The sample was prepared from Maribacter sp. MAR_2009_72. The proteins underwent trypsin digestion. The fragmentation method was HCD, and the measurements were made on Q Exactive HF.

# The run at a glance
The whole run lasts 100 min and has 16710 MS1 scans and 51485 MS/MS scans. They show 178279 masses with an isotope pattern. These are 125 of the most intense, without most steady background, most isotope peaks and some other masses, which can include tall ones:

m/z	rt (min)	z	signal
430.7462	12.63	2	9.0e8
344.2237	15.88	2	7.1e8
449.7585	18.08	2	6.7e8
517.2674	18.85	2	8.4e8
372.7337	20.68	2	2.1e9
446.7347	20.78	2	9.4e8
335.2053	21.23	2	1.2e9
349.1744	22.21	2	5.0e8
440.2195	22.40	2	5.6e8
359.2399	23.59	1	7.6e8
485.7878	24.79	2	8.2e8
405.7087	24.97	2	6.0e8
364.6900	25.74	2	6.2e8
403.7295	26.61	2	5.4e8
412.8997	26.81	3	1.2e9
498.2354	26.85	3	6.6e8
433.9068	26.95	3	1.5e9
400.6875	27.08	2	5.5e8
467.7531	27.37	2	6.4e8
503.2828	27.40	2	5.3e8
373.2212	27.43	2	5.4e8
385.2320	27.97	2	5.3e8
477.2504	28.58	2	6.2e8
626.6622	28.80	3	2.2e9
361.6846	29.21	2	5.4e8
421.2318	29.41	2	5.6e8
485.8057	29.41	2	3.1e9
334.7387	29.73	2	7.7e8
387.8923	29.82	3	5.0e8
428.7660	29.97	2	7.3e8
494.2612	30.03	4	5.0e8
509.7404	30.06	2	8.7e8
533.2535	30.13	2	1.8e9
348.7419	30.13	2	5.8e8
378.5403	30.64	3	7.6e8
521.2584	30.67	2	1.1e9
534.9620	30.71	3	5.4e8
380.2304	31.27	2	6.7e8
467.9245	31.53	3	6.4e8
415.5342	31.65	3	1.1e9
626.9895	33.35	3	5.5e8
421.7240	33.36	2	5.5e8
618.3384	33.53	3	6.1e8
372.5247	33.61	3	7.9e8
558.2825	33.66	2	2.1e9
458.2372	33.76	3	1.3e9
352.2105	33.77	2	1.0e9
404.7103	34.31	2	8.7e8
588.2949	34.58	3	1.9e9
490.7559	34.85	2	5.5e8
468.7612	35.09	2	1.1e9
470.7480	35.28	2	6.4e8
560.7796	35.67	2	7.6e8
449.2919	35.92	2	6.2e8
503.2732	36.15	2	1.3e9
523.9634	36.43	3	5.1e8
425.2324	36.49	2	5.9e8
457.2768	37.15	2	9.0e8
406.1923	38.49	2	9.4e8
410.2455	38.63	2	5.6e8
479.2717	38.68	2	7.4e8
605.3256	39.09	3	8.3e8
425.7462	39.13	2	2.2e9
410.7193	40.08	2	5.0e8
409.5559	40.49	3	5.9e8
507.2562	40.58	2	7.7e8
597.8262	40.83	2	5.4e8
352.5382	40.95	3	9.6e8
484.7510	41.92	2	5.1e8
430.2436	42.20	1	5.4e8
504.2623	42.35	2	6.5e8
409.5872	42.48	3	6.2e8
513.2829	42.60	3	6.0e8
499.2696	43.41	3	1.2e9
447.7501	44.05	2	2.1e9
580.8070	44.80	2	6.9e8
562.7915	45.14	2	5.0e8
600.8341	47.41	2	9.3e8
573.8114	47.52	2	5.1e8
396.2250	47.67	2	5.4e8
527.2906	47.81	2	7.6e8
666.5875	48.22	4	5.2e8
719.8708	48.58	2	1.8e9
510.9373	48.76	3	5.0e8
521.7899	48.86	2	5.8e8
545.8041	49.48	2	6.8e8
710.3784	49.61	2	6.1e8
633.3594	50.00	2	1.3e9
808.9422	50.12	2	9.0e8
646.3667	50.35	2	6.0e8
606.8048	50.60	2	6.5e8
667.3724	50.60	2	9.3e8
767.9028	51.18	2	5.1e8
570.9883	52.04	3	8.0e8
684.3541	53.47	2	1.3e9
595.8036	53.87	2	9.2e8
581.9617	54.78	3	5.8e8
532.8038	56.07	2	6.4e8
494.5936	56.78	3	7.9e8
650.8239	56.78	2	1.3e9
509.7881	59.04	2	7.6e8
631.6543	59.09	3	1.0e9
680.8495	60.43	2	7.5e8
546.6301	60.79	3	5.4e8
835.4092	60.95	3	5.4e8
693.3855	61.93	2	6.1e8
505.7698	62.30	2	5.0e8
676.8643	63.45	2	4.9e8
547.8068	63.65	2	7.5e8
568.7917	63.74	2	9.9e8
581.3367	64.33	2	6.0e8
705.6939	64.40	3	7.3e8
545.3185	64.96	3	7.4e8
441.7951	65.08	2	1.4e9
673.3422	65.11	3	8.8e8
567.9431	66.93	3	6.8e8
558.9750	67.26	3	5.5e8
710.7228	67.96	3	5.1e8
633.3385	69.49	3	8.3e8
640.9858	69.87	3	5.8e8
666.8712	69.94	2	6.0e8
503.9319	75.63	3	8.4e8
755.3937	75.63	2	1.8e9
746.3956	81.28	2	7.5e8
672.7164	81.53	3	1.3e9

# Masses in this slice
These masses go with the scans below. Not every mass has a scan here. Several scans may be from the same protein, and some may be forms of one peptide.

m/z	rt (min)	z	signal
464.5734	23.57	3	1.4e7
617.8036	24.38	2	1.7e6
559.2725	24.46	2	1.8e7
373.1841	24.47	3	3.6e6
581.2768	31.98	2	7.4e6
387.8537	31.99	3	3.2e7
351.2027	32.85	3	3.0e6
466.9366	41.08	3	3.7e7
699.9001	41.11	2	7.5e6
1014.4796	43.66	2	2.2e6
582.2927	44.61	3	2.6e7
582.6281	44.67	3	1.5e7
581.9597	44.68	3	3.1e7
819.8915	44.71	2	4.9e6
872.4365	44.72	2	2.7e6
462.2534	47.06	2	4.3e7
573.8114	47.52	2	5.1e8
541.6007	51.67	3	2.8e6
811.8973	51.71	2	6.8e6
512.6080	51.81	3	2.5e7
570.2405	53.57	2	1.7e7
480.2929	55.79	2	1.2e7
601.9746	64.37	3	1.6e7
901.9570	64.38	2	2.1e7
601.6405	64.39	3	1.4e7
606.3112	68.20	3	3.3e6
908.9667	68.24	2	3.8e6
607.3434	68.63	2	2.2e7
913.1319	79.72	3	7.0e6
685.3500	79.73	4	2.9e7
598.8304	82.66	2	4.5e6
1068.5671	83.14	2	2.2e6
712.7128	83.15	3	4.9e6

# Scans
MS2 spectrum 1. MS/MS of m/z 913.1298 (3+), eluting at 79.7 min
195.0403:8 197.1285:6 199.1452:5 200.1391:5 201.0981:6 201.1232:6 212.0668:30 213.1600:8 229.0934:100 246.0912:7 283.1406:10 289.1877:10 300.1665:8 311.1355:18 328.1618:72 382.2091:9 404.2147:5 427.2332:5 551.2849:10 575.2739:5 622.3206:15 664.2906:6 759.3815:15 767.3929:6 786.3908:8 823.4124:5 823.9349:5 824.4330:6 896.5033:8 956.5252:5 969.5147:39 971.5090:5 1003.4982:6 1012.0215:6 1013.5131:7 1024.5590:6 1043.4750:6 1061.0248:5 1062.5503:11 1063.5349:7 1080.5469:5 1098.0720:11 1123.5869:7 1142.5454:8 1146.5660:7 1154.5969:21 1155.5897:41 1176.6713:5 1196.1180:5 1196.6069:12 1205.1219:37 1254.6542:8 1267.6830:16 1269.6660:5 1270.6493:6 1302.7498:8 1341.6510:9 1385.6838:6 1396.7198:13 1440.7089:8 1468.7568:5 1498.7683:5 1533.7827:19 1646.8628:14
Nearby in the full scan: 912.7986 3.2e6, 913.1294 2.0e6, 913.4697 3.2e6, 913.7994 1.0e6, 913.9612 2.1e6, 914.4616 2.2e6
Best hit: NNVVDATNYVLHELGQPLHAFDAAK as its M+1 isotope, 99%
What each peak is: [(289.1877, "y3"), (404.2147, "y4"), (551.2849, "y5"), (622.3206, "y6"), (759.3815, "y7"), (969.5147, "y9"), (1154.5969, "y11"), (1267.6830, "y12"), (1396.7198, "y13"), (1533.7827, "y14"), (767.3929, "y14++"), (1646.8628, "y15"), (823.9349, "y15++"), (1012.0215, "y18++"), (1062.5503, "y19++"), (1098.0720, "y20++"), (1155.5897, "y21++"), (1205.1219, "y22++"), (1254.6542, "y23++"), (229.0934, "b2"), (328.1618, "b3"), (427.2332, "b4"), (200.1391, "y2-H2O"), (201.1232, "y2-NH3"), (1080.5469, "y10-NH3"), (1003.4982, "y18-NH3++"), (1146.5660, "y21-H2O++"), (1196.1180, "y22-H2O++"), (1196.6069, "y22-NH3++"), (212.0668, "b2-NH3"), (311.1355, "b3-NH3"), (201.0981, "a2"), (300.1665, "a3"), (199.1452, "int. VV"), (213.1600, "int. VL"), (283.1406, "int. GQP"), (824.4330, "y15++ 13C")]

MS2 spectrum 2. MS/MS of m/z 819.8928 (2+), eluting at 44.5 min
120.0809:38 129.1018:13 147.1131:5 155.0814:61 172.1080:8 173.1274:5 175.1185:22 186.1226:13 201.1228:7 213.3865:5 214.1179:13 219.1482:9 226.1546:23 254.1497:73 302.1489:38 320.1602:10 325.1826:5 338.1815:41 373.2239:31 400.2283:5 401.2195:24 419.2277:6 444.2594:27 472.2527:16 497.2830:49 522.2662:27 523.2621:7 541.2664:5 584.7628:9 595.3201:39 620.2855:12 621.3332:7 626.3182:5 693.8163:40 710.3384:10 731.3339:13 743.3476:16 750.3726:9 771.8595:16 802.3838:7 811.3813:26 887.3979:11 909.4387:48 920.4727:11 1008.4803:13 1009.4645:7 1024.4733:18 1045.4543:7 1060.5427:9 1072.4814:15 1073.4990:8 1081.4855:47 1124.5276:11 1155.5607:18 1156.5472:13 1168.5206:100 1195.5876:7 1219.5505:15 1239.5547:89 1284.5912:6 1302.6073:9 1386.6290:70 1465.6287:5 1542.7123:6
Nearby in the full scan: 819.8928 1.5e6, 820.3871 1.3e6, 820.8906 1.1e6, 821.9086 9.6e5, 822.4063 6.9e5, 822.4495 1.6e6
Best hit: NVTEAGM[Oxidation]GLEVPSYR, 90%
What each peak is: [(175.1185, "y1"), (338.1815, "y2"), (522.2662, "y4"), (621.3332, "y5"), (750.3726, "y6"), (920.4727, "y8"), (1124.5276, "y10"), (214.1179, "b2"), (1060.5427, "y10-CH4SO"), (186.1226, "a2"), (811.3813, "p-NH3++")]
Likely also present: ATFVFGQM[Oxidation]NEPPGAR/2 at m/z 819.39, with b3 320.1602, y4 400.2283, b4 419.2277, y5 497.2830, y8 887.3979, y10 1072.4814, y11 1219.5505

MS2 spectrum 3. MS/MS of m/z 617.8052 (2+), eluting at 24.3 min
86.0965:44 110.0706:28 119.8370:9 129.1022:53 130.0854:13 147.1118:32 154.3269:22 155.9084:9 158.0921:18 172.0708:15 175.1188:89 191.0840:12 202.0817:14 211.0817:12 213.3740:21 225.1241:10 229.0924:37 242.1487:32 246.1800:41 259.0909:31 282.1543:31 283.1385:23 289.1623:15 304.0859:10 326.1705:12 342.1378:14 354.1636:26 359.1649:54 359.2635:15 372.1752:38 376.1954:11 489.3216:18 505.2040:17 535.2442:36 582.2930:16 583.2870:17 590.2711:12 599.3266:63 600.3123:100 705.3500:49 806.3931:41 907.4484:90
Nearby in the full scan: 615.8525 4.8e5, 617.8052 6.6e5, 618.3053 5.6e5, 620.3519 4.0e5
Best hit: GNGVTTGISASDR, 99%
What each peak is: [(175.1188, "y1"), (535.2442, "y5"), (705.3500, "y7"), (806.3931, "y8"), (907.4484, "y9"), (172.0708, "b2"), (229.0924, "b3"), (158.0921, "y1-NH3"), (359.1649, "y3-H2O"), (211.0817, "b3-H2O"), (86.0965, "Imm-L/I")]

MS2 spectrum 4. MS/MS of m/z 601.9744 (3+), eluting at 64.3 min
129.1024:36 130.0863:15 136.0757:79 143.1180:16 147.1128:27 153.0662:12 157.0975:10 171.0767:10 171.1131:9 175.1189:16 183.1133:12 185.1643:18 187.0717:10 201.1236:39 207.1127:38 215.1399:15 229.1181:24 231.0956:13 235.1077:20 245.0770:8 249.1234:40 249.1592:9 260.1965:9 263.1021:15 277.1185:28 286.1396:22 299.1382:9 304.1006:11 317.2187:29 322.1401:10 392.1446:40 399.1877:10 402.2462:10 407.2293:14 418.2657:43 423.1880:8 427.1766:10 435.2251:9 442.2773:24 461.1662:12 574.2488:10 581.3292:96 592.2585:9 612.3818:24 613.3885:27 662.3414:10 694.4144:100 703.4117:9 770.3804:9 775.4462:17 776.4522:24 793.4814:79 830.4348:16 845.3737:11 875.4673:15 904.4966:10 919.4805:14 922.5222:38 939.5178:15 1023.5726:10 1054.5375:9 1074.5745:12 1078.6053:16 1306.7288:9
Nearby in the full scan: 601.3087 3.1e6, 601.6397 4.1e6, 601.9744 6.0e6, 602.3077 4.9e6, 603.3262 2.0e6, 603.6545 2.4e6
Best hit: FEDLSTSTEVLYTGIK as its M+1 isotope, 99%
What each peak is: [(147.1128, "y1"), (260.1965, "y2"), (317.2187, "y3"), (418.2657, "y4"), (581.3292, "y5"), (694.4144, "y6"), (793.4814, "y7"), (922.5222, "y8"), (1023.5726, "y9"), (277.1185, "b2"), (392.1446, "b3"), (592.2585, "b5"), (129.1024, "y1-H2O"), (130.0863, "y1-NH3"), (201.1236, "y4-NH3++"), (776.4522, "y7-NH3"), (574.2488, "b5-H2O"), (249.1234, "a2"), (143.1180, "int. GI-CO"), (171.1131, "int. GI"), (229.1181, "int. DL"), (231.0956, "int. TE"), (245.0770, "int. ED"), (322.1401, "int. YTG"), (435.2251, "int. LYTG"), (136.0757, "Imm-Y")]

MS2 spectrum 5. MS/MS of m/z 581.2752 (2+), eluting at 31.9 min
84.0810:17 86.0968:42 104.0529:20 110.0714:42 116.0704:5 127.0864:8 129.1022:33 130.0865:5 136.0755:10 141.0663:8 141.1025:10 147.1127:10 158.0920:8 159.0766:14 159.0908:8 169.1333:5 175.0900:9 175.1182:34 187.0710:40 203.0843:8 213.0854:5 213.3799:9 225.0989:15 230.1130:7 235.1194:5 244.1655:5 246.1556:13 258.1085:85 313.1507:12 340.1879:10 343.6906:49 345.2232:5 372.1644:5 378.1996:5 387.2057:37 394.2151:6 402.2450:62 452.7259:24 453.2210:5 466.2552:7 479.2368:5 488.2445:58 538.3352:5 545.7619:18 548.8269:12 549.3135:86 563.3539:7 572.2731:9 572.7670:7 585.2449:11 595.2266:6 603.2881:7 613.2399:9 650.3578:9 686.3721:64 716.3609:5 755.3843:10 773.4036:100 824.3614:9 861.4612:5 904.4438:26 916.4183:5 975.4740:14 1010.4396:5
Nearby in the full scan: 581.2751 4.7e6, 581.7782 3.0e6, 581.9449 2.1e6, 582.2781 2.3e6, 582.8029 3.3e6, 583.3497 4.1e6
Best hit: ADAMSHFGVAR, 99%
What each peak is: [(175.1182, "y1"), (246.1556, "y2"), (345.2232, "y3"), (402.2450, "y4"), (549.3135, "y5"), (686.3721, "y6"), (343.6906, "y6++"), (773.4036, "y7"), (387.2057, "y7++"), (904.4438, "y8"), (452.7259, "y8++"), (975.4740, "y9"), (488.2445, "y9++"), (545.7619, "y10++"), (187.0710, "b2"), (258.1085, "b3"), (613.2399, "b6"), (158.0920, "y1-NH3"), (378.1996, "y7-H2O++"), (479.2368, "y9-H2O++"), (595.2266, "b6-H2O"), (159.0766, "a2"), (230.1130, "a3"), (585.2449, "a6"), (572.2731, "p-H2O++"), (572.7670, "p-NH3++"), (175.0900, "int. AM-CO"), (203.0843, "int. AM"), (225.0989, "int. SH"), (372.1644, "int. SHF"), (104.0529, "Imm-M"), (110.0714, "Imm-H")]

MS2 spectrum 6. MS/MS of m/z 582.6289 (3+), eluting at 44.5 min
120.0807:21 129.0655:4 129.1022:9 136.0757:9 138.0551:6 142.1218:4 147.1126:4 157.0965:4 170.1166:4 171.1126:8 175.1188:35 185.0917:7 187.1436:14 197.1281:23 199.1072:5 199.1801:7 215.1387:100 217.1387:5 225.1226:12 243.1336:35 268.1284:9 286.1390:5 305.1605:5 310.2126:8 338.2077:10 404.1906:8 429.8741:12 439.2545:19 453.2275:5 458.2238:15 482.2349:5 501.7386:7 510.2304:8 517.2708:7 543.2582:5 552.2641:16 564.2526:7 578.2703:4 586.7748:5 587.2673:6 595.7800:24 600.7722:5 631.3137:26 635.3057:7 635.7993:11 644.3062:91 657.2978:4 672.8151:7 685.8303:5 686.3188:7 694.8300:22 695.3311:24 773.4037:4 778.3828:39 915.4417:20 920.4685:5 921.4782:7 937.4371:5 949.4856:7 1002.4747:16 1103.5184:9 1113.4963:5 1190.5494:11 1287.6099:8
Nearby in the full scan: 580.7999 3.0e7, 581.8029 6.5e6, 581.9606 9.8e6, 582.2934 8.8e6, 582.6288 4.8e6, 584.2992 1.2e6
Best hit: ELITPSTSHFNINDR as its M+2 isotope, 99%
What each peak is: [(175.1188, "y1"), (404.1906, "y3"), (517.2708, "y4"), (631.3137, "y5"), (778.3828, "y6"), (915.4417, "y7"), (458.2238, "y7++"), (1002.4747, "y8"), (501.7386, "y8++"), (1103.5184, "y9"), (552.2641, "y9++"), (1190.5494, "y10"), (595.7800, "y10++"), (1287.6099, "y11"), (644.3062, "y11++"), (694.8300, "y12++"), (243.1336, "b2"), (543.2582, "y9-H2O++"), (586.7748, "y10-H2O++"), (587.2673, "y10-NH3++"), (635.3057, "y11-H2O++"), (635.7993, "y11-NH3++"), (685.8303, "y12-H2O++"), (686.3188, "y12-NH3++"), (225.1226, "b2-H2O"), (338.2077, "b3-H2O"), (439.2545, "b4-H2O"), (215.1387, "a2"), (157.0965, "int. PS-CO"), (171.1126, "int. TP-CO"), (185.0917, "int. PS"), (199.1072, "int. TP"), (268.1284, "int. TPS-H2O"), (286.1390, "int. TPS"), (510.2304, "int. PSTSH"), (657.2978, "int. PSTSHF"), (120.0807, "Imm-F"), (695.3311, "y12++ 13C")]

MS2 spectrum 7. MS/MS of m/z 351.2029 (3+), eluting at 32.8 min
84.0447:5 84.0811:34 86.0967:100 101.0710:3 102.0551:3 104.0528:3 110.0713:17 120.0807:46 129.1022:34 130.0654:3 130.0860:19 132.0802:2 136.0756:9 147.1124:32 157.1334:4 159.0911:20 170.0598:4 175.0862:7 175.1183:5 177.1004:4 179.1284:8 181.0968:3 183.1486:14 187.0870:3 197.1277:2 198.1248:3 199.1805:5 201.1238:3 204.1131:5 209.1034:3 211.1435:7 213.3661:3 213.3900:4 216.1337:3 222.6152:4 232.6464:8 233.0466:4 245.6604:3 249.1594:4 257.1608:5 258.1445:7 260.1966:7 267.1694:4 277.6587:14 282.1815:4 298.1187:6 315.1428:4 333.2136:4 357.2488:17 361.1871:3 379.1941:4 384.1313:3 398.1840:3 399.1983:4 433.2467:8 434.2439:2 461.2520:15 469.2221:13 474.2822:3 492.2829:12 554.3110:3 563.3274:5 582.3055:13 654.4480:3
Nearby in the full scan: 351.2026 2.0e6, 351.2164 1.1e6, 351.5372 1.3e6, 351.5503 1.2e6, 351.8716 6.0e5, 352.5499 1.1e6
Best hit: KISYNWLK, 35%
What each peak is: [(147.1124, "y1"), (260.1966, "y2"), (492.2829, "b4"), (129.1022, "y1-H2O"), (130.0860, "y1-NH3"), (84.0811, "Imm-K-NH3"), (86.0967, "Imm-L/I"), (136.0756, "Imm-Y"), (159.0911, "Imm-W")]
Likely also present: IM[Oxidation]HAILPLK/3 at m/z 351.22, with y3 357.2488, b3 398.1840, b4 469.2221, b5 582.3055

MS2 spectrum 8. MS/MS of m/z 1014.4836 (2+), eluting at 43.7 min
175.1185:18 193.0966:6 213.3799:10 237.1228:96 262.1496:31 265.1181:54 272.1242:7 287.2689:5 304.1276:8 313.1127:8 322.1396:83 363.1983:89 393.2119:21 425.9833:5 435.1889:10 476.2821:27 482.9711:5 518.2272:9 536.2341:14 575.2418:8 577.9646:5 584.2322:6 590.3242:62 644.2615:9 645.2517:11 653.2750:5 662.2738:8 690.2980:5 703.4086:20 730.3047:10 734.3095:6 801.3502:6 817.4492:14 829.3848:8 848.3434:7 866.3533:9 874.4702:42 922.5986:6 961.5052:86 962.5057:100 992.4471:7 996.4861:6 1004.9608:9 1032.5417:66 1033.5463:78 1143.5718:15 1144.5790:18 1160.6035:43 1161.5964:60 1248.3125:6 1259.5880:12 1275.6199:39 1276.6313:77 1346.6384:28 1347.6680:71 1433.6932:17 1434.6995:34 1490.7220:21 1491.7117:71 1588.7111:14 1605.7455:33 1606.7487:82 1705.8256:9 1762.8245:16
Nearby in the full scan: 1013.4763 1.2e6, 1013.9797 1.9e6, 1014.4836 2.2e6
Best hit: no peptide assigned
Some peaks fit a peptide that may have been co-isolated: TYGVDGSADQASGNINITSR/2 at m/z 1013.48, with y1 175.1185, y2 262.1496, b2 265.1181, b3 322.1396, y3 363.1983, y4 476.2821, b5 536.2341, y5 590.3242, y6 703.4086, y7 817.4492, b9 866.3533, y8 874.4702, y9 961.5052, y10 1032.5417, y11 1160.6035, y14 1433.6932, y15 1490.7220, y16 1605.7455

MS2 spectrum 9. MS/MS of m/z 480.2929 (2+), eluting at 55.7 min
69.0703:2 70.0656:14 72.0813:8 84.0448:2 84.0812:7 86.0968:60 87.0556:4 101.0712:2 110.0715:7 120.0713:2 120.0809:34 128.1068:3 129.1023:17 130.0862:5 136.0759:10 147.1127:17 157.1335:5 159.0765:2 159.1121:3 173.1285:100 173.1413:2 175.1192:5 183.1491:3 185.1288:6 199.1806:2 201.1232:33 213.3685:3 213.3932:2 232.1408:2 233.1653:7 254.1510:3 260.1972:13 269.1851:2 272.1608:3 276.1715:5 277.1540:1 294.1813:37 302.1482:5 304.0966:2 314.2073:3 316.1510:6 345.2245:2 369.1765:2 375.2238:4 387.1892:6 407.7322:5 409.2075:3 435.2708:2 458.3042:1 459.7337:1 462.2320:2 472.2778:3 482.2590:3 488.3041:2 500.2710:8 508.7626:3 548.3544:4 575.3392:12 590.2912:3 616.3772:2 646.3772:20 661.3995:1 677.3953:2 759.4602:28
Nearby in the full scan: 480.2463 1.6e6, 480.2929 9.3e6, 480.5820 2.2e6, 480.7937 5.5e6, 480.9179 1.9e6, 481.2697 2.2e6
Best hit: SILASLDIK, 99%
What each peak is: [(147.1127, "y1"), (260.1972, "y2"), (375.2238, "y3"), (488.3041, "y4"), (575.3392, "y5"), (646.3772, "y6"), (759.4602, "y7"), (201.1232, "b2"), (314.2073, "b3"), (472.2778, "b5"), (129.1023, "y1-H2O"), (130.0862, "y1-NH3"), (173.1285, "a2"), (157.1335, "int. LA-CO"), (159.0765, "int. AS"), (185.1288, "int. LA"), (254.1510, "int. LAS-H2O"), (272.1608, "int. LAS"), (316.1510, "int. SLD"), (387.1892, "int. ASLD"), (84.0812, "Imm-K-NH3"), (86.0968, "Imm-L/I")]

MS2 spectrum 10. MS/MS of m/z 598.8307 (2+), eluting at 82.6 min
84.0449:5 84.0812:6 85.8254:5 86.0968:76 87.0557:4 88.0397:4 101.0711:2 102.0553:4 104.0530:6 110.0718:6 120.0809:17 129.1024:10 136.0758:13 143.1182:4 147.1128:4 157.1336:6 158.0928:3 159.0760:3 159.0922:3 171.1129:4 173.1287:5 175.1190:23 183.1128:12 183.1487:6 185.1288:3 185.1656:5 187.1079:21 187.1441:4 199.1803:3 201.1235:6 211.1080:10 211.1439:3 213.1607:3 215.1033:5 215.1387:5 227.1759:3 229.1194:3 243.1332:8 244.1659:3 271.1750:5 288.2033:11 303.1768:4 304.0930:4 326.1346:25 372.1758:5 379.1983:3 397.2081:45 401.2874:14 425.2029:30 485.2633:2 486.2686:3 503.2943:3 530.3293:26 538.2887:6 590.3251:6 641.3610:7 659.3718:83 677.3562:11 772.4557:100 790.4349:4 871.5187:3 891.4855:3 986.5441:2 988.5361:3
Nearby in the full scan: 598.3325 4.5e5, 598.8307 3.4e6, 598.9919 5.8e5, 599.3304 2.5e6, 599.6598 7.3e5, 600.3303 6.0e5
Best hit: [Gln->pyro-Glu]-QVDVIEEILR, 99%
What each peak is: [(175.1190, "y1"), (288.2033, "y2"), (401.2874, "y3"), (530.3293, "y4"), (659.3718, "y5"), (772.4557, "y6"), (871.5187, "y7"), (986.5441, "y8"), (211.1080, "b2"), (326.1346, "b3"), (425.2029, "b4"), (538.2887, "b5"), (158.0928, "y1-NH3"), (271.1750, "y2-NH3"), (641.3610, "y5-H2O"), (485.2633, "y8-NH3++"), (84.0449, "a1"), (183.1128, "a2"), (397.2081, "a4"), (185.1656, "int. VI-CO"), (187.1079, "int. VD-CO"), (199.1803, "int. IL-CO"), (213.1607, "int. VI"), (215.1033, "int. VD"), (215.1387, "int. IE-CO"), (227.1759, "int. IL"), (243.1332, "int. IE"), (372.1758, "int. IEE"), (86.0968, "Imm-L/I"), (88.0397, "Imm-D"), (101.0711, "Imm-Q"), (102.0553, "Imm-E")]
Likely also present: TGLSFTLSPTLSSSLGAR/3 at m/z 598.99, with b2 159.0760, y3 303.1768, y5 503.2943, y6 590.3251, y7 677.3562, y9 891.4855, y10 988.5361

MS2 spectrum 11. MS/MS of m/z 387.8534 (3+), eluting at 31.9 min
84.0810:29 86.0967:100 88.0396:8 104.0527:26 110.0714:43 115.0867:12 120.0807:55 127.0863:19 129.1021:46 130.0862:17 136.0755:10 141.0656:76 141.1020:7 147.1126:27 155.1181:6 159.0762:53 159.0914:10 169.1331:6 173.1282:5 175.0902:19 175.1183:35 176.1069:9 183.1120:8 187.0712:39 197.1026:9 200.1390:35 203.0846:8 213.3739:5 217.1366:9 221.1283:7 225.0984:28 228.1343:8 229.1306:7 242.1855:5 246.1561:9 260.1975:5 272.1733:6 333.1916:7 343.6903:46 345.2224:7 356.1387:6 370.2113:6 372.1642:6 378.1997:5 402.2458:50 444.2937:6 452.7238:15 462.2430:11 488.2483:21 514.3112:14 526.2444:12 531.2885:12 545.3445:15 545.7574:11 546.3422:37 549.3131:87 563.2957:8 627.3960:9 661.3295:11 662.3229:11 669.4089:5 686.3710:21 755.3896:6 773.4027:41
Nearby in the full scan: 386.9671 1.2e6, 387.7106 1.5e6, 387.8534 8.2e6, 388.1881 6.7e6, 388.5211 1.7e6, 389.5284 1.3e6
The same neutral mass as scan 5, in a different charge state and at about the same time. Shared peaks include scan 5's y4, y5, y6, y6++, y7, y8++, y9++ and y10++.
Best hit: ADAMSHFGVAR, 99%
What each peak is: [(175.1183, "y1"), (246.1561, "y2"), (345.2224, "y3"), (402.2458, "y4"), (549.3131, "y5"), (686.3710, "y6"), (343.6903, "y6++"), (773.4027, "y7"), (452.7238, "y8++"), (488.2483, "y9++"), (545.7574, "y10++"), (187.0712, "b2"), (229.1306, "y2-NH3"), (755.3896, "y7-H2O"), (378.1997, "y7-H2O++"), (159.0762, "a2"), (175.0902, "int. AM-CO"), (197.1026, "int. SH-CO"), (203.0846, "int. AM"), (225.0984, "int. SH"), (228.1343, "int. GVA"), (356.1387, "int. MSH"), (372.1642, "int. SHF"), (88.0396, "Imm-D"), (104.0527, "Imm-M"), (110.0714, "Imm-H"), (120.0807, "Imm-F")]

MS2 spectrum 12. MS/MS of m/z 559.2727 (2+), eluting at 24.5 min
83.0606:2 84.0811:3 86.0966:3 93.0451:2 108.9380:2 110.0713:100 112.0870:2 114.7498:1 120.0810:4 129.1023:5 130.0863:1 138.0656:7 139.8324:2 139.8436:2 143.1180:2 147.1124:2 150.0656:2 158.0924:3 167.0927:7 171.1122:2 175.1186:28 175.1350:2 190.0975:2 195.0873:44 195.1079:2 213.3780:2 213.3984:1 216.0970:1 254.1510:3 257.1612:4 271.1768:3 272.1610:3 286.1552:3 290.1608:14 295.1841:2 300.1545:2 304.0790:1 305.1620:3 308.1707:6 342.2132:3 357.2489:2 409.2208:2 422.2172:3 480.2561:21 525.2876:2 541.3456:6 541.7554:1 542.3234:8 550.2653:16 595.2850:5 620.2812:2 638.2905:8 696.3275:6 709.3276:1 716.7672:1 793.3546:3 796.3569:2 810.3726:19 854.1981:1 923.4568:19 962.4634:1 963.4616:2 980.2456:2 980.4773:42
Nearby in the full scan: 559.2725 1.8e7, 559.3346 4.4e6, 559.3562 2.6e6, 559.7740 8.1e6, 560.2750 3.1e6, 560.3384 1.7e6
Best hit: HGLNTDASFR, 99%
What each peak is: [(175.1186, "y1"), (409.2208, "y3"), (480.2561, "y4"), (595.2850, "y5"), (696.3275, "y6"), (810.3726, "y7"), (923.4568, "y8"), (980.4773, "y9"), (195.0873, "b2"), (308.1707, "b3"), (422.2172, "b4"), (638.2905, "b6"), (709.3276, "b7"), (796.3569, "b8"), (158.0924, "y1-NH3"), (305.1620, "y2-NH3"), (962.4634, "y9-H2O"), (290.1608, "b3-H2O"), (620.2812, "b6-H2O"), (167.0927, "a2"), (550.2653, "p-H2O++"), (143.1180, "int. GL-CO"), (171.1122, "int. GL"), (216.0970, "int. NT"), (86.0966, "Imm-L/I"), (110.0713, "Imm-H"), (112.0870, "Imm-R-NH3"), (120.0810, "Imm-F")]

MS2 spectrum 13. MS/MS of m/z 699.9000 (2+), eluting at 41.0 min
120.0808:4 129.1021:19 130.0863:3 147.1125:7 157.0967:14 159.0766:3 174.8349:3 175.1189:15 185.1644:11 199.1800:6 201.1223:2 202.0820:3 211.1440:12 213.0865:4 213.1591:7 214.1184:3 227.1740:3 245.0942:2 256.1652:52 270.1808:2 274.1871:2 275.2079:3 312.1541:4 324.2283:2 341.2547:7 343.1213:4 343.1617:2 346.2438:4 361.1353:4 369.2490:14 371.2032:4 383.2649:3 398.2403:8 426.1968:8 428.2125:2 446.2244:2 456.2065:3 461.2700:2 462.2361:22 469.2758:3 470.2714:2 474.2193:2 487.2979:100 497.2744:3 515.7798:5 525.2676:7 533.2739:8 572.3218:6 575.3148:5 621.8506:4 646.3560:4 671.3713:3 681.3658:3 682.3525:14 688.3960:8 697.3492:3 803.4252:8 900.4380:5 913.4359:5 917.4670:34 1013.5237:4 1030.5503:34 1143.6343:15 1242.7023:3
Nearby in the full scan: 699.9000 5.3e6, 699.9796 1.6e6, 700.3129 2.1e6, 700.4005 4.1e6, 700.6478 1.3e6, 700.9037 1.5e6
Best hit: GVVILNDLNDAKK, 99%
What each peak is: [(147.1125, "y1"), (275.2079, "y2"), (346.2438, "y3"), (461.2700, "y4"), (575.3148, "y5"), (688.3960, "y6"), (803.4252, "y7"), (917.4670, "y8"), (1030.5503, "y9"), (515.7798, "y9++"), (1143.6343, "y10"), (572.3218, "y10++"), (1242.7023, "y11"), (621.8506, "y11++"), (157.0967, "b2"), (256.1652, "b3"), (369.2490, "b4"), (130.0863, "y1-NH3"), (671.3713, "y6-NH3"), (900.4380, "y8-NH3"), (1013.5237, "y9-NH3"), (129.1021, "a2"), (341.2547, "a4"), (185.1644, "int. VI-CO"), (199.1800, "int. IL-CO"), (213.1591, "int. VI"), (227.1740, "int. IL"), (343.1617, "int. LND")]

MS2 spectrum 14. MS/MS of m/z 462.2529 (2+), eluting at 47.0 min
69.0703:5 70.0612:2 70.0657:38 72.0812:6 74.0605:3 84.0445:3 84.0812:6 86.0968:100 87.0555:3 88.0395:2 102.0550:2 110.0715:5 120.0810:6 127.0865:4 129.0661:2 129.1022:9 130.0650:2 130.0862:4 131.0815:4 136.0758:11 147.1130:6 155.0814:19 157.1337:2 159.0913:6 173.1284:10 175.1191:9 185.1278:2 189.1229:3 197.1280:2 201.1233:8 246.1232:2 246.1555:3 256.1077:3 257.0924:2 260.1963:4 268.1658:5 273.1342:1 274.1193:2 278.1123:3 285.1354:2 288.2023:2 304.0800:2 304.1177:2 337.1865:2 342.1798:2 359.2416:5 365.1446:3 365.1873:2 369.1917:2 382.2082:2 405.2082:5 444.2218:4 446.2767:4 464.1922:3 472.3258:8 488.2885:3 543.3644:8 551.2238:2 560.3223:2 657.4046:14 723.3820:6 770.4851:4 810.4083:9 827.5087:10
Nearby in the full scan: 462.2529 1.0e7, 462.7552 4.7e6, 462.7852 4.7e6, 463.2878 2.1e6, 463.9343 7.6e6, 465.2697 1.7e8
Best hit: ISYNWLK, 99%
What each peak is: [(147.1130, "y1"), (260.1963, "y2"), (446.2767, "y3"), (560.3223, "y4"), (723.3820, "y5"), (810.4083, "y6"), (201.1233, "b2"), (129.1022, "y1-H2O"), (130.0862, "y1-NH3"), (173.1284, "a2"), (278.1123, "int. YN"), (365.1446, "int. SYN"), (464.1922, "int. YNW"), (551.2238, "int. SYNW"), (84.0812, "Imm-K-NH3"), (86.0968, "Imm-L/I"), (87.0555, "Imm-N"), (136.0758, "Imm-Y"), (159.0913, "Imm-W")]

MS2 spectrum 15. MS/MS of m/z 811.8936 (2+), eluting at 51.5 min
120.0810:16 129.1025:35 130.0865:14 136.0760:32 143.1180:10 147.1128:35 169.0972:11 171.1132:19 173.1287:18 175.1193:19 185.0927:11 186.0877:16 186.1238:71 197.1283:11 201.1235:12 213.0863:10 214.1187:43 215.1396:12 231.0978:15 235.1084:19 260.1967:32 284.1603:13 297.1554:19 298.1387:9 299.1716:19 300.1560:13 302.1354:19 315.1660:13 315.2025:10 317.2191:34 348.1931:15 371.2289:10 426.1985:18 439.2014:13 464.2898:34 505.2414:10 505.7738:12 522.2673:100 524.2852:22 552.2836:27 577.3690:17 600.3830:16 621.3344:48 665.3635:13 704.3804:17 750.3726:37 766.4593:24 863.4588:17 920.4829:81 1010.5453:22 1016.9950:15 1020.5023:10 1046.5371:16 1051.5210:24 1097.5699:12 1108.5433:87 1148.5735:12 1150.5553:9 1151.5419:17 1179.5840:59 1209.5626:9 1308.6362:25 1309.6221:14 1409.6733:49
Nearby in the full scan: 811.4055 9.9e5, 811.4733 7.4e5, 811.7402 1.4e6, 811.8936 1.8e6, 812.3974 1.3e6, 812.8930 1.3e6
Compared with scan 2, the neutral mass is about 16.00 Da lighter. Recurring here: that scan's b2, y1, y4, y5, y6 and y8. Moved by the same mass: that scan's y10 to 1108.5433.
Best hit: NVTEAGMGLEVPSYR, 99%
What each peak is: [(175.1193, "y1"), (522.2673, "y4"), (621.3344, "y5"), (750.3726, "y6"), (863.4588, "y7"), (920.4829, "y8"), (1051.5210, "y9"), (1108.5433, "y10"), (1179.5840, "y11"), (1308.6362, "y12"), (1409.6733, "y13"), (214.1187, "b2"), (315.1660, "b3"), (505.2414, "y4-NH3"), (297.1554, "b3-H2O"), (298.1387, "b3-NH3"), (426.1985, "b4-H2O"), (186.1238, "a2"), (143.1180, "int. GL-CO"), (171.1132, "int. GL"), (173.1287, "int. VT-CO"), (185.0927, "int. PS"), (197.1283, "int. VP"), (201.1235, "int. VT"), (213.0863, "int. TE-H2O"), (231.0978, "int. TE"), (284.1603, "int. VPS"), (300.1560, "int. GLE"), (302.1354, "int. TEA"), (136.0760, "Imm-Y")]

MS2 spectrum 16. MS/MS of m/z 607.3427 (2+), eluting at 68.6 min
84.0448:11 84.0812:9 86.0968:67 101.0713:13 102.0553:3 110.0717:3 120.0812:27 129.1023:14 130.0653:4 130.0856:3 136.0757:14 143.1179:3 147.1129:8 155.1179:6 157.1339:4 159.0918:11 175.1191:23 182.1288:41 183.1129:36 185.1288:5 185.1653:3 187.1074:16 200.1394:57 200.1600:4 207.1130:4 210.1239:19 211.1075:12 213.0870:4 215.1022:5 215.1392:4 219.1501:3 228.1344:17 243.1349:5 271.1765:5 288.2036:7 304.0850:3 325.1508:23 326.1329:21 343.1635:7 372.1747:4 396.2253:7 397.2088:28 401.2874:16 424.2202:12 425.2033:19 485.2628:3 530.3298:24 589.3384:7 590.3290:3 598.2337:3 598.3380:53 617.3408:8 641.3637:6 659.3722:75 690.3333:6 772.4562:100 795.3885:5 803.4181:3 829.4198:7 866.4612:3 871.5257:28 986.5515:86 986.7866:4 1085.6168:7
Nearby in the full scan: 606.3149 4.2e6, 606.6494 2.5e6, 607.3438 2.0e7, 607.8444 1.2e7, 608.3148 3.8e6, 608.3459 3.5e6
Relative to scan 10, this peptide measures about 17.02 Da heavier. Shared peaks include that scan's y1, y2, y3, y4, y5, y6, y7 and y8. Moved by the same mass: that scan's b2 to 228.1344, b3 to 343.1635.
Best hit: QVDVIEEILR, 99%
What each peak is: [(175.1191, "y1"), (288.2036, "y2"), (401.2874, "y3"), (530.3298, "y4"), (659.3722, "y5"), (772.4562, "y6"), (871.5257, "y7"), (986.5515, "y8"), (1085.6168, "y9"), (228.1344, "b2"), (343.1635, "b3"), (271.1765, "y2-NH3"), (641.3637, "y5-H2O"), (485.2628, "y8-NH3++"), (210.1239, "b2-H2O"), (211.1075, "b2-NH3"), (325.1508, "b3-H2O"), (326.1329, "b3-NH3"), (424.2202, "b4-H2O"), (425.2033, "b4-NH3"), (795.3885, "b7-H2O"), (101.0713, "a1"), (200.1394, "a2"), (598.3380, "p-H2O++"), (187.1074, "int. VD-CO"), (215.1022, "int. VD"), (215.1392, "int. IE-CO"), (243.1349, "int. IE"), (372.1747, "int. IEE"), (84.0448, "Imm-E-H2O"), (86.0968, "Imm-L/I"), (102.0553, "Imm-E")]

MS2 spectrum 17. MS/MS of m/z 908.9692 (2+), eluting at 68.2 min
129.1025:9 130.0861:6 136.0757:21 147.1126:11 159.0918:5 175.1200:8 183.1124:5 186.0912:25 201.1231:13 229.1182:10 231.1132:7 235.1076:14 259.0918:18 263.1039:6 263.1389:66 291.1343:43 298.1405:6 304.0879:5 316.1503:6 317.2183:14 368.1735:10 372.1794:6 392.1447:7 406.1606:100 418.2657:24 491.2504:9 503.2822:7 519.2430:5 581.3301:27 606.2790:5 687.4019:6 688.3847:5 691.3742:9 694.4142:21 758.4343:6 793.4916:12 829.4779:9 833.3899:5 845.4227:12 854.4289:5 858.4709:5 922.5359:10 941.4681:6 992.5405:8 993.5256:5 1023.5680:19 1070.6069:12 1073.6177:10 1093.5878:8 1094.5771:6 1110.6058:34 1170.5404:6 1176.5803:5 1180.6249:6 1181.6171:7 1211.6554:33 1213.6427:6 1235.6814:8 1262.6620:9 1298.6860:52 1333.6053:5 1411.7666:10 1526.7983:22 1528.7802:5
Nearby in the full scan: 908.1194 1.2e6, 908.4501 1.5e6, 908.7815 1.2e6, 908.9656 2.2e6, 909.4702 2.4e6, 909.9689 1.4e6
Best hit: FE[Methyl]DLSTSTEVLYTGIK, 90%
What each peak is: [(147.1126, "y1"), (317.2183, "y3"), (418.2657, "y4"), (581.3301, "y5"), (694.4142, "y6"), (793.4916, "y7"), (922.5359, "y8"), (1023.5680, "y9"), (1110.6058, "y10"), (1211.6554, "y11"), (1298.6860, "y12"), (1411.7666, "y13"), (1526.7983, "y14"), (291.1343, "b2"), (406.1606, "b3"), (519.2430, "b4"), (606.2790, "b5"), (129.1025, "y1-H2O"), (130.0861, "y1-NH3"), (503.2822, "y9-H2O++"), (1093.5878, "y10-NH3"), (263.1389, "a2"), (491.2504, "a4"), (183.1124, "int. LS-H2O"), (201.1231, "int. LS"), (229.1182, "int. DL"), (259.0918, "int. E[Methyl]D"), (298.1405, "int. DLS-H2O"), (316.1503, "int. DLS"), (372.1794, "int. E[Methyl]DL"), (136.0757, "Imm-Y")]

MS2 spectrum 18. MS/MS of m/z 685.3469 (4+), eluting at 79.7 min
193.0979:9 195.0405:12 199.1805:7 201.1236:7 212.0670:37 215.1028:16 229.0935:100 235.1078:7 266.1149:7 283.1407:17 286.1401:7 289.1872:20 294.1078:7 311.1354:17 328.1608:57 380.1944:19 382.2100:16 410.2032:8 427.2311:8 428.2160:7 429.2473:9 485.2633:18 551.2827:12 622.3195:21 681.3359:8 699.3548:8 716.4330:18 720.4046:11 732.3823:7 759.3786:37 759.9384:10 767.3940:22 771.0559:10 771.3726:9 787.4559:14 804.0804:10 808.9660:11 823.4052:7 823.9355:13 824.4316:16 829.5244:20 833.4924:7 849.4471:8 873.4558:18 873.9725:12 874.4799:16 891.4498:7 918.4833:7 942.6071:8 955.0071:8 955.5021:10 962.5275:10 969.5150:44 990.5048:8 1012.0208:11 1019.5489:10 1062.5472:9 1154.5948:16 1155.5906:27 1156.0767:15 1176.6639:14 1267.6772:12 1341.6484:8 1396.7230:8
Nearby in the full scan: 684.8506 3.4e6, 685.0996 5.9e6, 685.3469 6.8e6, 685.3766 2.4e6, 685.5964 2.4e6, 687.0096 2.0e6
Best hit: NNVVDATNYVLHELGQPLHAFDAAK as its M+2 isotope, 90% or NNVVDATN[Deamidated]YVLHELGQPLHAFDAAK as its M+1 isotope, 10%
What each peak is (best match): [(289.1872, "y3"), (551.2827, "y5"), (622.3195, "y6"), (759.3786, "y7"), (380.1944, "y7++"), (969.5150, "y9"), (485.2633, "y9++"), (1154.5948, "y11"), (1267.6772, "y12"), (1396.7230, "y13"), (767.3940, "y14++"), (823.9355, "y15++"), (955.0071, "y17++"), (1012.0208, "y18++"), (1062.5472, "y19++"), (732.3823, "y20+++"), (1155.5906, "y21++"), (229.0935, "b2"), (328.1608, "b3"), (427.2311, "b4"), (201.1236, "y2-NH3"), (212.0670, "b2-NH3"), (311.1354, "b3-NH3"), (410.2032, "b4-NH3"), (215.1028, "int. VD"), (283.1407, "int. GQP"), (286.1401, "int. VDA"), (428.2160, "int. NVVD"), (681.3359, "int. PLHAFD"), (824.4316, "y15++ 13C"), (955.5021, "y17++ 13C")]

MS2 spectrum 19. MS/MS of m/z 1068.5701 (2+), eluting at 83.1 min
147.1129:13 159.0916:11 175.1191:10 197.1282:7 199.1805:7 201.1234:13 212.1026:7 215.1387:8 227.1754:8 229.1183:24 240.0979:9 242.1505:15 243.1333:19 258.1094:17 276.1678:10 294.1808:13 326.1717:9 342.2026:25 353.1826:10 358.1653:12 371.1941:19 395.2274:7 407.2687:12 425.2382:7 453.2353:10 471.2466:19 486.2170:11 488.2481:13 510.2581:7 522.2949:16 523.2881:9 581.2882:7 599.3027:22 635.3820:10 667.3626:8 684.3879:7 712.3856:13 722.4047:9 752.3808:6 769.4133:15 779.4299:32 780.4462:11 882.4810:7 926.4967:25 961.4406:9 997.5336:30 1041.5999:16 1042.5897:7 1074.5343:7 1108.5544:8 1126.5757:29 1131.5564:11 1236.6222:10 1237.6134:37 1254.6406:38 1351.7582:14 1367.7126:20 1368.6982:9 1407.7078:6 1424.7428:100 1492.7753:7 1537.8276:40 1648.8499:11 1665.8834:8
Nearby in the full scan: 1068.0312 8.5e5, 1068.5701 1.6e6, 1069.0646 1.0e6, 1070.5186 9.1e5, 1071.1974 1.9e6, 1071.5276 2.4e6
Best hit: LDLEQLGIQEAFGSLDLFK, 99%
What each peak is: [(147.1129, "y1"), (294.1808, "y2"), (407.2687, "y3"), (522.2949, "y4"), (635.3820, "y5"), (722.4047, "y6"), (779.4299, "y7"), (926.4967, "y8"), (997.5336, "y9"), (1126.5757, "y10"), (1254.6406, "y11"), (1367.7126, "y12"), (1424.7428, "y13"), (1537.8276, "y14"), (1665.8834, "y15"), (229.1183, "b2"), (342.2026, "b3"), (471.2466, "b4"), (599.3027, "b5"), (712.3856, "b6"), (769.4133, "b7"), (1108.5544, "y10-H2O"), (1236.6222, "y11-H2O"), (1237.6134, "y11-NH3"), (1407.7078, "y13-NH3"), (1648.8499, "y15-NH3"), (453.2353, "b4-H2O"), (581.2882, "b5-H2O"), (752.3808, "b7-NH3"), (201.1234, "a2"), (684.3879, "a6"), (215.1387, "int. LE-CO"), (240.0979, "int. EQ-H2O"), (242.1505, "int. QL"), (243.1333, "int. LE"), (258.1094, "int. EQ"), (353.1826, "int. LEQ-H2O"), (371.1941, "int. LEQ"), (486.2170, "int. DLEQ")]

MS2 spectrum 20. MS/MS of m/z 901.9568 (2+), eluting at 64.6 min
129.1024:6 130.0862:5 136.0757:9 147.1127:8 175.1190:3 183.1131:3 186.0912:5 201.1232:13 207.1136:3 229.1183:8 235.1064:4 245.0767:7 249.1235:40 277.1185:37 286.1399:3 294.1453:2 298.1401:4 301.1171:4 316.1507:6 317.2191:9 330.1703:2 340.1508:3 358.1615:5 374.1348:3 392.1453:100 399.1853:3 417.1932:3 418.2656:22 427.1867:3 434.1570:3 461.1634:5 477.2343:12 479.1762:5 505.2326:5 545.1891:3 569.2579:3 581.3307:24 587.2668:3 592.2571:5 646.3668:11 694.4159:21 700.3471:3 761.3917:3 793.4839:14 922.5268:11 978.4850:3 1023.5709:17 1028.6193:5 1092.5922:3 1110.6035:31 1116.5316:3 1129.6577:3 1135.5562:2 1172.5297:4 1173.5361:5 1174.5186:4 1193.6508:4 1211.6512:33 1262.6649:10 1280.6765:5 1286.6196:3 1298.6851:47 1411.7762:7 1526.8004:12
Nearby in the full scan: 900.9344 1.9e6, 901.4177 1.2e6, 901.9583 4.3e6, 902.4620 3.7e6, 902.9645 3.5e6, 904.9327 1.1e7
Against scan 17, the neutral mass is about 14.02 Da lighter. The peaks in common include scan 17's y7, y8, y9, y10, y11, y12, y13 and y14. Shifted by that mass: that scan's b3 to 392.1453, b5 to 592.2571.
Best hit: FEDLSTSTEVLYTGIK, 99%
What each peak is: [(147.1127, "y1"), (317.2191, "y3"), (418.2656, "y4"), (581.3307, "y5"), (694.4159, "y6"), (793.4839, "y7"), (922.5268, "y8"), (1023.5709, "y9"), (1110.6035, "y10"), (1211.6512, "y11"), (1298.6851, "y12"), (1411.7762, "y13"), (1526.8004, "y14"), (277.1185, "b2"), (392.1453, "b3"), (505.2326, "b4"), (592.2571, "b5"), (129.1024, "y1-H2O"), (130.0862, "y1-NH3"), (1092.5922, "y10-H2O"), (1193.6508, "y11-H2O"), (1280.6765, "y12-H2O"), (374.1348, "b3-H2O"), (249.1235, "a2"), (477.2343, "a4"), (183.1131, "int. LS-H2O"), (201.1232, "int. LS"), (229.1183, "int. DL"), (245.0767, "int. ED"), (298.1401, "int. DLS-H2O"), (316.1507, "int. DLS"), (340.1508, "int. EDL-H2O"), (358.1615, "int. EDL"), (136.0757, "Imm-Y")]

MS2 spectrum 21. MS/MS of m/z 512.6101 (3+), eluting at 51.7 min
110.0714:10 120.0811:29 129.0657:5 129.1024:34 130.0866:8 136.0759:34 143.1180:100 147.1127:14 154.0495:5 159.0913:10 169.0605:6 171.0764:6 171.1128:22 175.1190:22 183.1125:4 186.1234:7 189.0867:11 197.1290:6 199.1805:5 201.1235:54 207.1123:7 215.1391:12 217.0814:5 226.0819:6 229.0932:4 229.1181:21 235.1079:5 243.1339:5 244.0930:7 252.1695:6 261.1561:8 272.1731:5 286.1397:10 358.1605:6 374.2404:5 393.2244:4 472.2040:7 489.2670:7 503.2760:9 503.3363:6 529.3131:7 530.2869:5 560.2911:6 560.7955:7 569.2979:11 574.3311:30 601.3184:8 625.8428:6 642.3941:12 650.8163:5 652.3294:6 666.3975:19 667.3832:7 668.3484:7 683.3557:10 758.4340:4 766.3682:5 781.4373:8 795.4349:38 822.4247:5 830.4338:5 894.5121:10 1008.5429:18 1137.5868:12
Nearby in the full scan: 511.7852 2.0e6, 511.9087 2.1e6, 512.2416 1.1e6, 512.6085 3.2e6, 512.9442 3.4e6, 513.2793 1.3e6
Best hit: GIDIENVEYSLKR, 90%
What each peak is: [(175.1190, "y1"), (503.3363, "y4"), (252.1695, "y4++"), (666.3975, "y5"), (795.4349, "y6"), (894.5121, "y7"), (1008.5429, "y8"), (1137.5868, "y9"), (569.2979, "y9++"), (625.8428, "y10++"), (683.3557, "y11++"), (171.1128, "b2"), (286.1397, "b3"), (560.2911, "y9-H2O++"), (560.7955, "y9-NH3++"), (143.1180, "a2"), (183.1125, "int. SL-H2O"), (201.1235, "int. SL"), (215.1391, "int. IE-CO"), (226.0819, "int. EN-H2O"), (229.1181, "int. ID"), (243.1339, "int. IE"), (244.0930, "int. EN"), (358.1605, "int. DIE"), (472.2040, "int. DIEN"), (136.0759, "Imm-Y")]
Likely also present: TKWILGANYDINK/3 at m/z 512.61, with y1 147.1127, y2 261.1561, y3 374.2404, y4 489.2670, b4 529.3131, b5 642.3941, y5 652.3294, y6 766.3682

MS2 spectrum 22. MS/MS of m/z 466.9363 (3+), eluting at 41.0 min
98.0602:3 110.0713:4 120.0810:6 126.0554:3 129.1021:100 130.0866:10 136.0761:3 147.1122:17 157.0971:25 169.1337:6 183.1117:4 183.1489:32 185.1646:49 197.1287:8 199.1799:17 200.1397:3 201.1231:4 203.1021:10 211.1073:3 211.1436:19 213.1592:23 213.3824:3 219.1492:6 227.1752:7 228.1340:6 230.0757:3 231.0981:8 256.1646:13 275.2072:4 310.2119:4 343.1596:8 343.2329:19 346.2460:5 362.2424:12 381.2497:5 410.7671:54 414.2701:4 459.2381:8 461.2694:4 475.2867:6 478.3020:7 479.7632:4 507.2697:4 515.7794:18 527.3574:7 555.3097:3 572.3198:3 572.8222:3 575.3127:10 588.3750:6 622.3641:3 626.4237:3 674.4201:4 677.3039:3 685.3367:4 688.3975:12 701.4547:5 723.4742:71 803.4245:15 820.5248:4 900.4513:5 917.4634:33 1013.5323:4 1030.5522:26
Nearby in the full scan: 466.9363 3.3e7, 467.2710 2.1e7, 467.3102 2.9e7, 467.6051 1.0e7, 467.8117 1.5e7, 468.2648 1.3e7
Same neutral mass as scan 13, in a different charge state and at about the same time. The peaks in common include scan 13's y4, y5, y6, y7, y8, y9, y9++ and y10++.
Best hit: GVVILNDLNDAKK, 99%
What each peak is: [(147.1122, "y1"), (275.2072, "y2"), (346.2460, "y3"), (461.2694, "y4"), (575.3127, "y5"), (688.3975, "y6"), (803.4245, "y7"), (917.4634, "y8"), (459.2381, "y8++"), (1030.5522, "y9"), (515.7794, "y9++"), (572.3198, "y10++"), (157.0971, "b2"), (256.1646, "b3"), (130.0866, "y1-NH3"), (1013.5323, "y9-NH3"), (507.2697, "y9-NH3++"), (129.1021, "a2"), (185.1646, "int. VI-CO"), (199.1799, "int. IL-CO"), (200.1397, "int. AK"), (213.1592, "int. VI"), (227.1752, "int. IL"), (228.1340, "int. LN"), (230.0757, "int. ND"), (343.1596, "int. LND"), (572.8222, "y10++ 13C")]

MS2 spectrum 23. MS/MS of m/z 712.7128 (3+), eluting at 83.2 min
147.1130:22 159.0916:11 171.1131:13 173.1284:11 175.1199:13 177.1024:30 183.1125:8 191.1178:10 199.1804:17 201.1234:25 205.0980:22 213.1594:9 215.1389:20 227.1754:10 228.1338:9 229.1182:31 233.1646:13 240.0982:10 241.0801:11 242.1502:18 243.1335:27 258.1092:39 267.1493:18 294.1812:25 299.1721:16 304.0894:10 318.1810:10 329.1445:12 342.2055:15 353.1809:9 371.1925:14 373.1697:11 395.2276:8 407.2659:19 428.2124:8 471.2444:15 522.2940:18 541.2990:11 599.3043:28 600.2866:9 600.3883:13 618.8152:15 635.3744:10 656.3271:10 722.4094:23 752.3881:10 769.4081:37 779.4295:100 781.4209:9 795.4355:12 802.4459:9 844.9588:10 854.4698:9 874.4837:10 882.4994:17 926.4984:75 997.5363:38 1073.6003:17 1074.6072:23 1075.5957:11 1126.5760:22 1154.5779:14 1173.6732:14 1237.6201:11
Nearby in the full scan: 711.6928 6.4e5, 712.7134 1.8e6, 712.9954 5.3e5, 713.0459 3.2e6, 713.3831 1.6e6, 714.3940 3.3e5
Same neutral mass as scan 19, in a different charge state and at about the same time. The peaks in common include that scan's y3, y4, y5, y6, y7, y8, y9 and y10.
Best hit: LDLEQLGIQEAFGSLDLFK, 99%
What each peak is: [(147.1130, "y1"), (294.1812, "y2"), (407.2659, "y3"), (522.2940, "y4"), (635.3744, "y5"), (722.4094, "y6"), (779.4295, "y7"), (926.4984, "y8"), (997.5363, "y9"), (1126.5760, "y10"), (229.1182, "b2"), (342.2055, "b3"), (471.2444, "b4"), (599.3043, "b5"), (769.4081, "b7"), (882.4994, "b8"), (1237.6201, "y11-NH3"), (618.8152, "y11-H2O++"), (752.3881, "b7-NH3"), (201.1234, "a2"), (171.1131, "int. LG"), (177.1024, "int. FG-CO"), (205.0980, "int. FG"), (215.1389, "int. LE-CO"), (240.0982, "int. EQ-H2O"), (242.1502, "int. QL"), (243.1335, "int. LE"), (258.1092, "int. EQ"), (299.1721, "int. QLG"), (329.1445, "int. QEA"), (353.1809, "int. LEQ-H2O"), (371.1925, "int. LEQ"), (373.1697, "int. GSLD"), (428.2124, "int. EQLG")]

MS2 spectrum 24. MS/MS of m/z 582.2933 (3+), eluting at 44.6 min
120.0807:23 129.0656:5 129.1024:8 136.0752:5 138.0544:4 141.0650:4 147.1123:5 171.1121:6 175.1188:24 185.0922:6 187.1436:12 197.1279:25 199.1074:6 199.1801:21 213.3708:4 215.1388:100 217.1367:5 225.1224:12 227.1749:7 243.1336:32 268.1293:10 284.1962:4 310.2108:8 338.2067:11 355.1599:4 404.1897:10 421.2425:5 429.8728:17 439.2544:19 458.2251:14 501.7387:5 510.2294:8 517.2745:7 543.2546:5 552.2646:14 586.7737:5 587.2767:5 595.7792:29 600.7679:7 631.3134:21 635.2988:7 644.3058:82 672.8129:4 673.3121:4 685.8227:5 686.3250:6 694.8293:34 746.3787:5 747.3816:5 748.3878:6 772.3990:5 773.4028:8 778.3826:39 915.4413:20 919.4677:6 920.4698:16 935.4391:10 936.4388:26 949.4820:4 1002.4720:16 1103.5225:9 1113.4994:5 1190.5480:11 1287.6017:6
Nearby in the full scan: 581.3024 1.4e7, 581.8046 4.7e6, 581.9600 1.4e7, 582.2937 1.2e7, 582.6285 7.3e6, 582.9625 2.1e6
Best hit: ELITPSTSHFNINDR as its M+1 isotope, 99%
What each peak is: [(175.1188, "y1"), (404.1897, "y3"), (517.2745, "y4"), (631.3134, "y5"), (778.3826, "y6"), (915.4413, "y7"), (458.2251, "y7++"), (1002.4720, "y8"), (501.7387, "y8++"), (1103.5225, "y9"), (552.2646, "y9++"), (1190.5480, "y10"), (595.7792, "y10++"), (1287.6017, "y11"), (644.3058, "y11++"), (694.8293, "y12++"), (243.1336, "b2"), (543.2546, "y9-H2O++"), (586.7737, "y10-H2O++"), (635.2988, "y11-H2O++"), (685.8227, "y12-H2O++"), (225.1224, "b2-H2O"), (338.2067, "b3-H2O"), (439.2544, "b4-H2O"), (215.1388, "a2"), (171.1121, "int. TP-CO"), (185.0922, "int. PS"), (199.1074, "int. TP"), (199.1801, "int. LI-CO"), (227.1749, "int. LI"), (510.2294, "int. PSTSH"), (120.0807, "Imm-F"), (587.2767, "y10-H2O++ 13C"), (686.3250, "y12-H2O++ 13C")]

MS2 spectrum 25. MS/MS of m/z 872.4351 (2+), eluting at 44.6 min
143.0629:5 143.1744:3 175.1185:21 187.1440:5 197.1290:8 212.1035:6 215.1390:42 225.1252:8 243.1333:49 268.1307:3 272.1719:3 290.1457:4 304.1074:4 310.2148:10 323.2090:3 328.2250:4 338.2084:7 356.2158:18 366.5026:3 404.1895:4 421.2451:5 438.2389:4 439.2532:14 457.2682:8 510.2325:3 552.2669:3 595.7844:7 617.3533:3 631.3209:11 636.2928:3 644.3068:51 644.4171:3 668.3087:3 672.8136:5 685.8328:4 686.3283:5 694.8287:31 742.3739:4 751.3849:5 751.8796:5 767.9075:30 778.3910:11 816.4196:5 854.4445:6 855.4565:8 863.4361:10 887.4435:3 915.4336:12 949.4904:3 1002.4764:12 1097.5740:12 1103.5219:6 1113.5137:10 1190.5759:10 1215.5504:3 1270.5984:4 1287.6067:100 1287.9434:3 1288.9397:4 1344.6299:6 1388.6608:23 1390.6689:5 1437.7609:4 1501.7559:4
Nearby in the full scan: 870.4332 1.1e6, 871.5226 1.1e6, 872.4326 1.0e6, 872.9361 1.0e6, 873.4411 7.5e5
Best hit: ELITPSTSHFNINDR, 99%
What each peak is: [(175.1185, "y1"), (290.1457, "y2"), (404.1895, "y3"), (631.3209, "y5"), (778.3910, "y6"), (915.4336, "y7"), (1002.4764, "y8"), (1103.5219, "y9"), (552.2669, "y9++"), (1190.5759, "y10"), (595.7844, "y10++"), (1287.6067, "y11"), (644.3068, "y11++"), (1388.6608, "y12"), (694.8287, "y12++"), (1501.7559, "y13"), (751.3849, "y13++"), (243.1333, "b2"), (356.2158, "b3"), (457.2682, "b4"), (1270.5984, "y11-NH3"), (685.8328, "y12-H2O++"), (686.3283, "y12-NH3++"), (742.3739, "y13-H2O++"), (225.1252, "b2-H2O"), (338.2084, "b3-H2O"), (439.2532, "b4-H2O"), (215.1390, "a2"), (328.2250, "a3"), (863.4361, "p-H2O++"), (510.2325, "int. PSTSH"), (751.8796, "y13++ 13C")]

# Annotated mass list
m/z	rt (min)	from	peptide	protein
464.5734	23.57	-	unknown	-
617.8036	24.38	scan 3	GNGVTTGISASDR	-
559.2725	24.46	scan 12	HGLNTDASFR	pheT
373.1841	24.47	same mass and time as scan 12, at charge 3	HGLNTDASFR	pheT
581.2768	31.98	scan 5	ADAMSHFGVAR	pheT
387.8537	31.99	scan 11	ADAMSHFGVAR	pheT
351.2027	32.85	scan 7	KISYNWLK (only a guess)	pheT, if the peptide is right
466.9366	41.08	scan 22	GVVILNDLNDAKK	-
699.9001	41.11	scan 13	GVVILNDLNDAKK	-
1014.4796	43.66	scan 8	unknown	-
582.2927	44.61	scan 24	ELITPSTSHFNINDR as its M+1 isotope	pheT
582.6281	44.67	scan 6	ELITPSTSHFNINDR as its M+2 isotope	pheT
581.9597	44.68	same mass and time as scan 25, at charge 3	ELITPSTSHFNINDR	pheT
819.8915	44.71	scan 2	NVTEAGM[Oxidation]GLEVPSYR	pheT
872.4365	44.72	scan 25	ELITPSTSHFNINDR	pheT
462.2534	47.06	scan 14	ISYNWLK	pheT
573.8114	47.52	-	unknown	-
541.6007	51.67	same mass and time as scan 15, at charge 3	NVTEAGMGLEVPSYR	pheT
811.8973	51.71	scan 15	NVTEAGMGLEVPSYR	pheT
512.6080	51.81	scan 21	GIDIENVEYSLKR	pheT
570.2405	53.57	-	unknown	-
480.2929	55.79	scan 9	SILASLDIK	pheT
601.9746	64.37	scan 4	FEDLSTSTEVLYTGIK as its M+1 isotope	-
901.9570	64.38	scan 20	FEDLSTSTEVLYTGIK	-
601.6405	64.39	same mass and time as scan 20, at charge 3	FEDLSTSTEVLYTGIK	-
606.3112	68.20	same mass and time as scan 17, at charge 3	FE[Methyl]DLSTSTEVLYTGIK	-
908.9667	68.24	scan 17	FE[Methyl]DLSTSTEVLYTGIK	-
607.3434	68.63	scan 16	QVDVIEEILR	pheT
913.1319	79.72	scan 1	NNVVDATNYVLHELGQPLHAFDAAK as its M+1 isotope	pheT
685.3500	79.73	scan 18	NNVVDATNYVLHELGQPLHAFDAAK as its M+2 isotope	pheT
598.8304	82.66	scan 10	[Gln->pyro-Glu]-QVDVIEEILR	pheT
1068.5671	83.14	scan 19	LDLEQLGIQEAFGSLDLFK	-
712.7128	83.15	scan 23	LDLEQLGIQEAFGSLDLFK	-

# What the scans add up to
- Scans 1, 2, 5, 6, 9, 10, 11, 12, 14, 15, 16, 18, 21, 24 and 25: 9 peptides of Phenylalanine--tRNA ligase beta subunit (pheT, A0ABY0UA74, Maribacter dokdonensis). These scans cover residues 3-9, 175-185, 199-213, 260-284, 364-373, 377-389, 441-449, 452-466 and 472-481 of its 809 residues. Scan 7 may belong here too.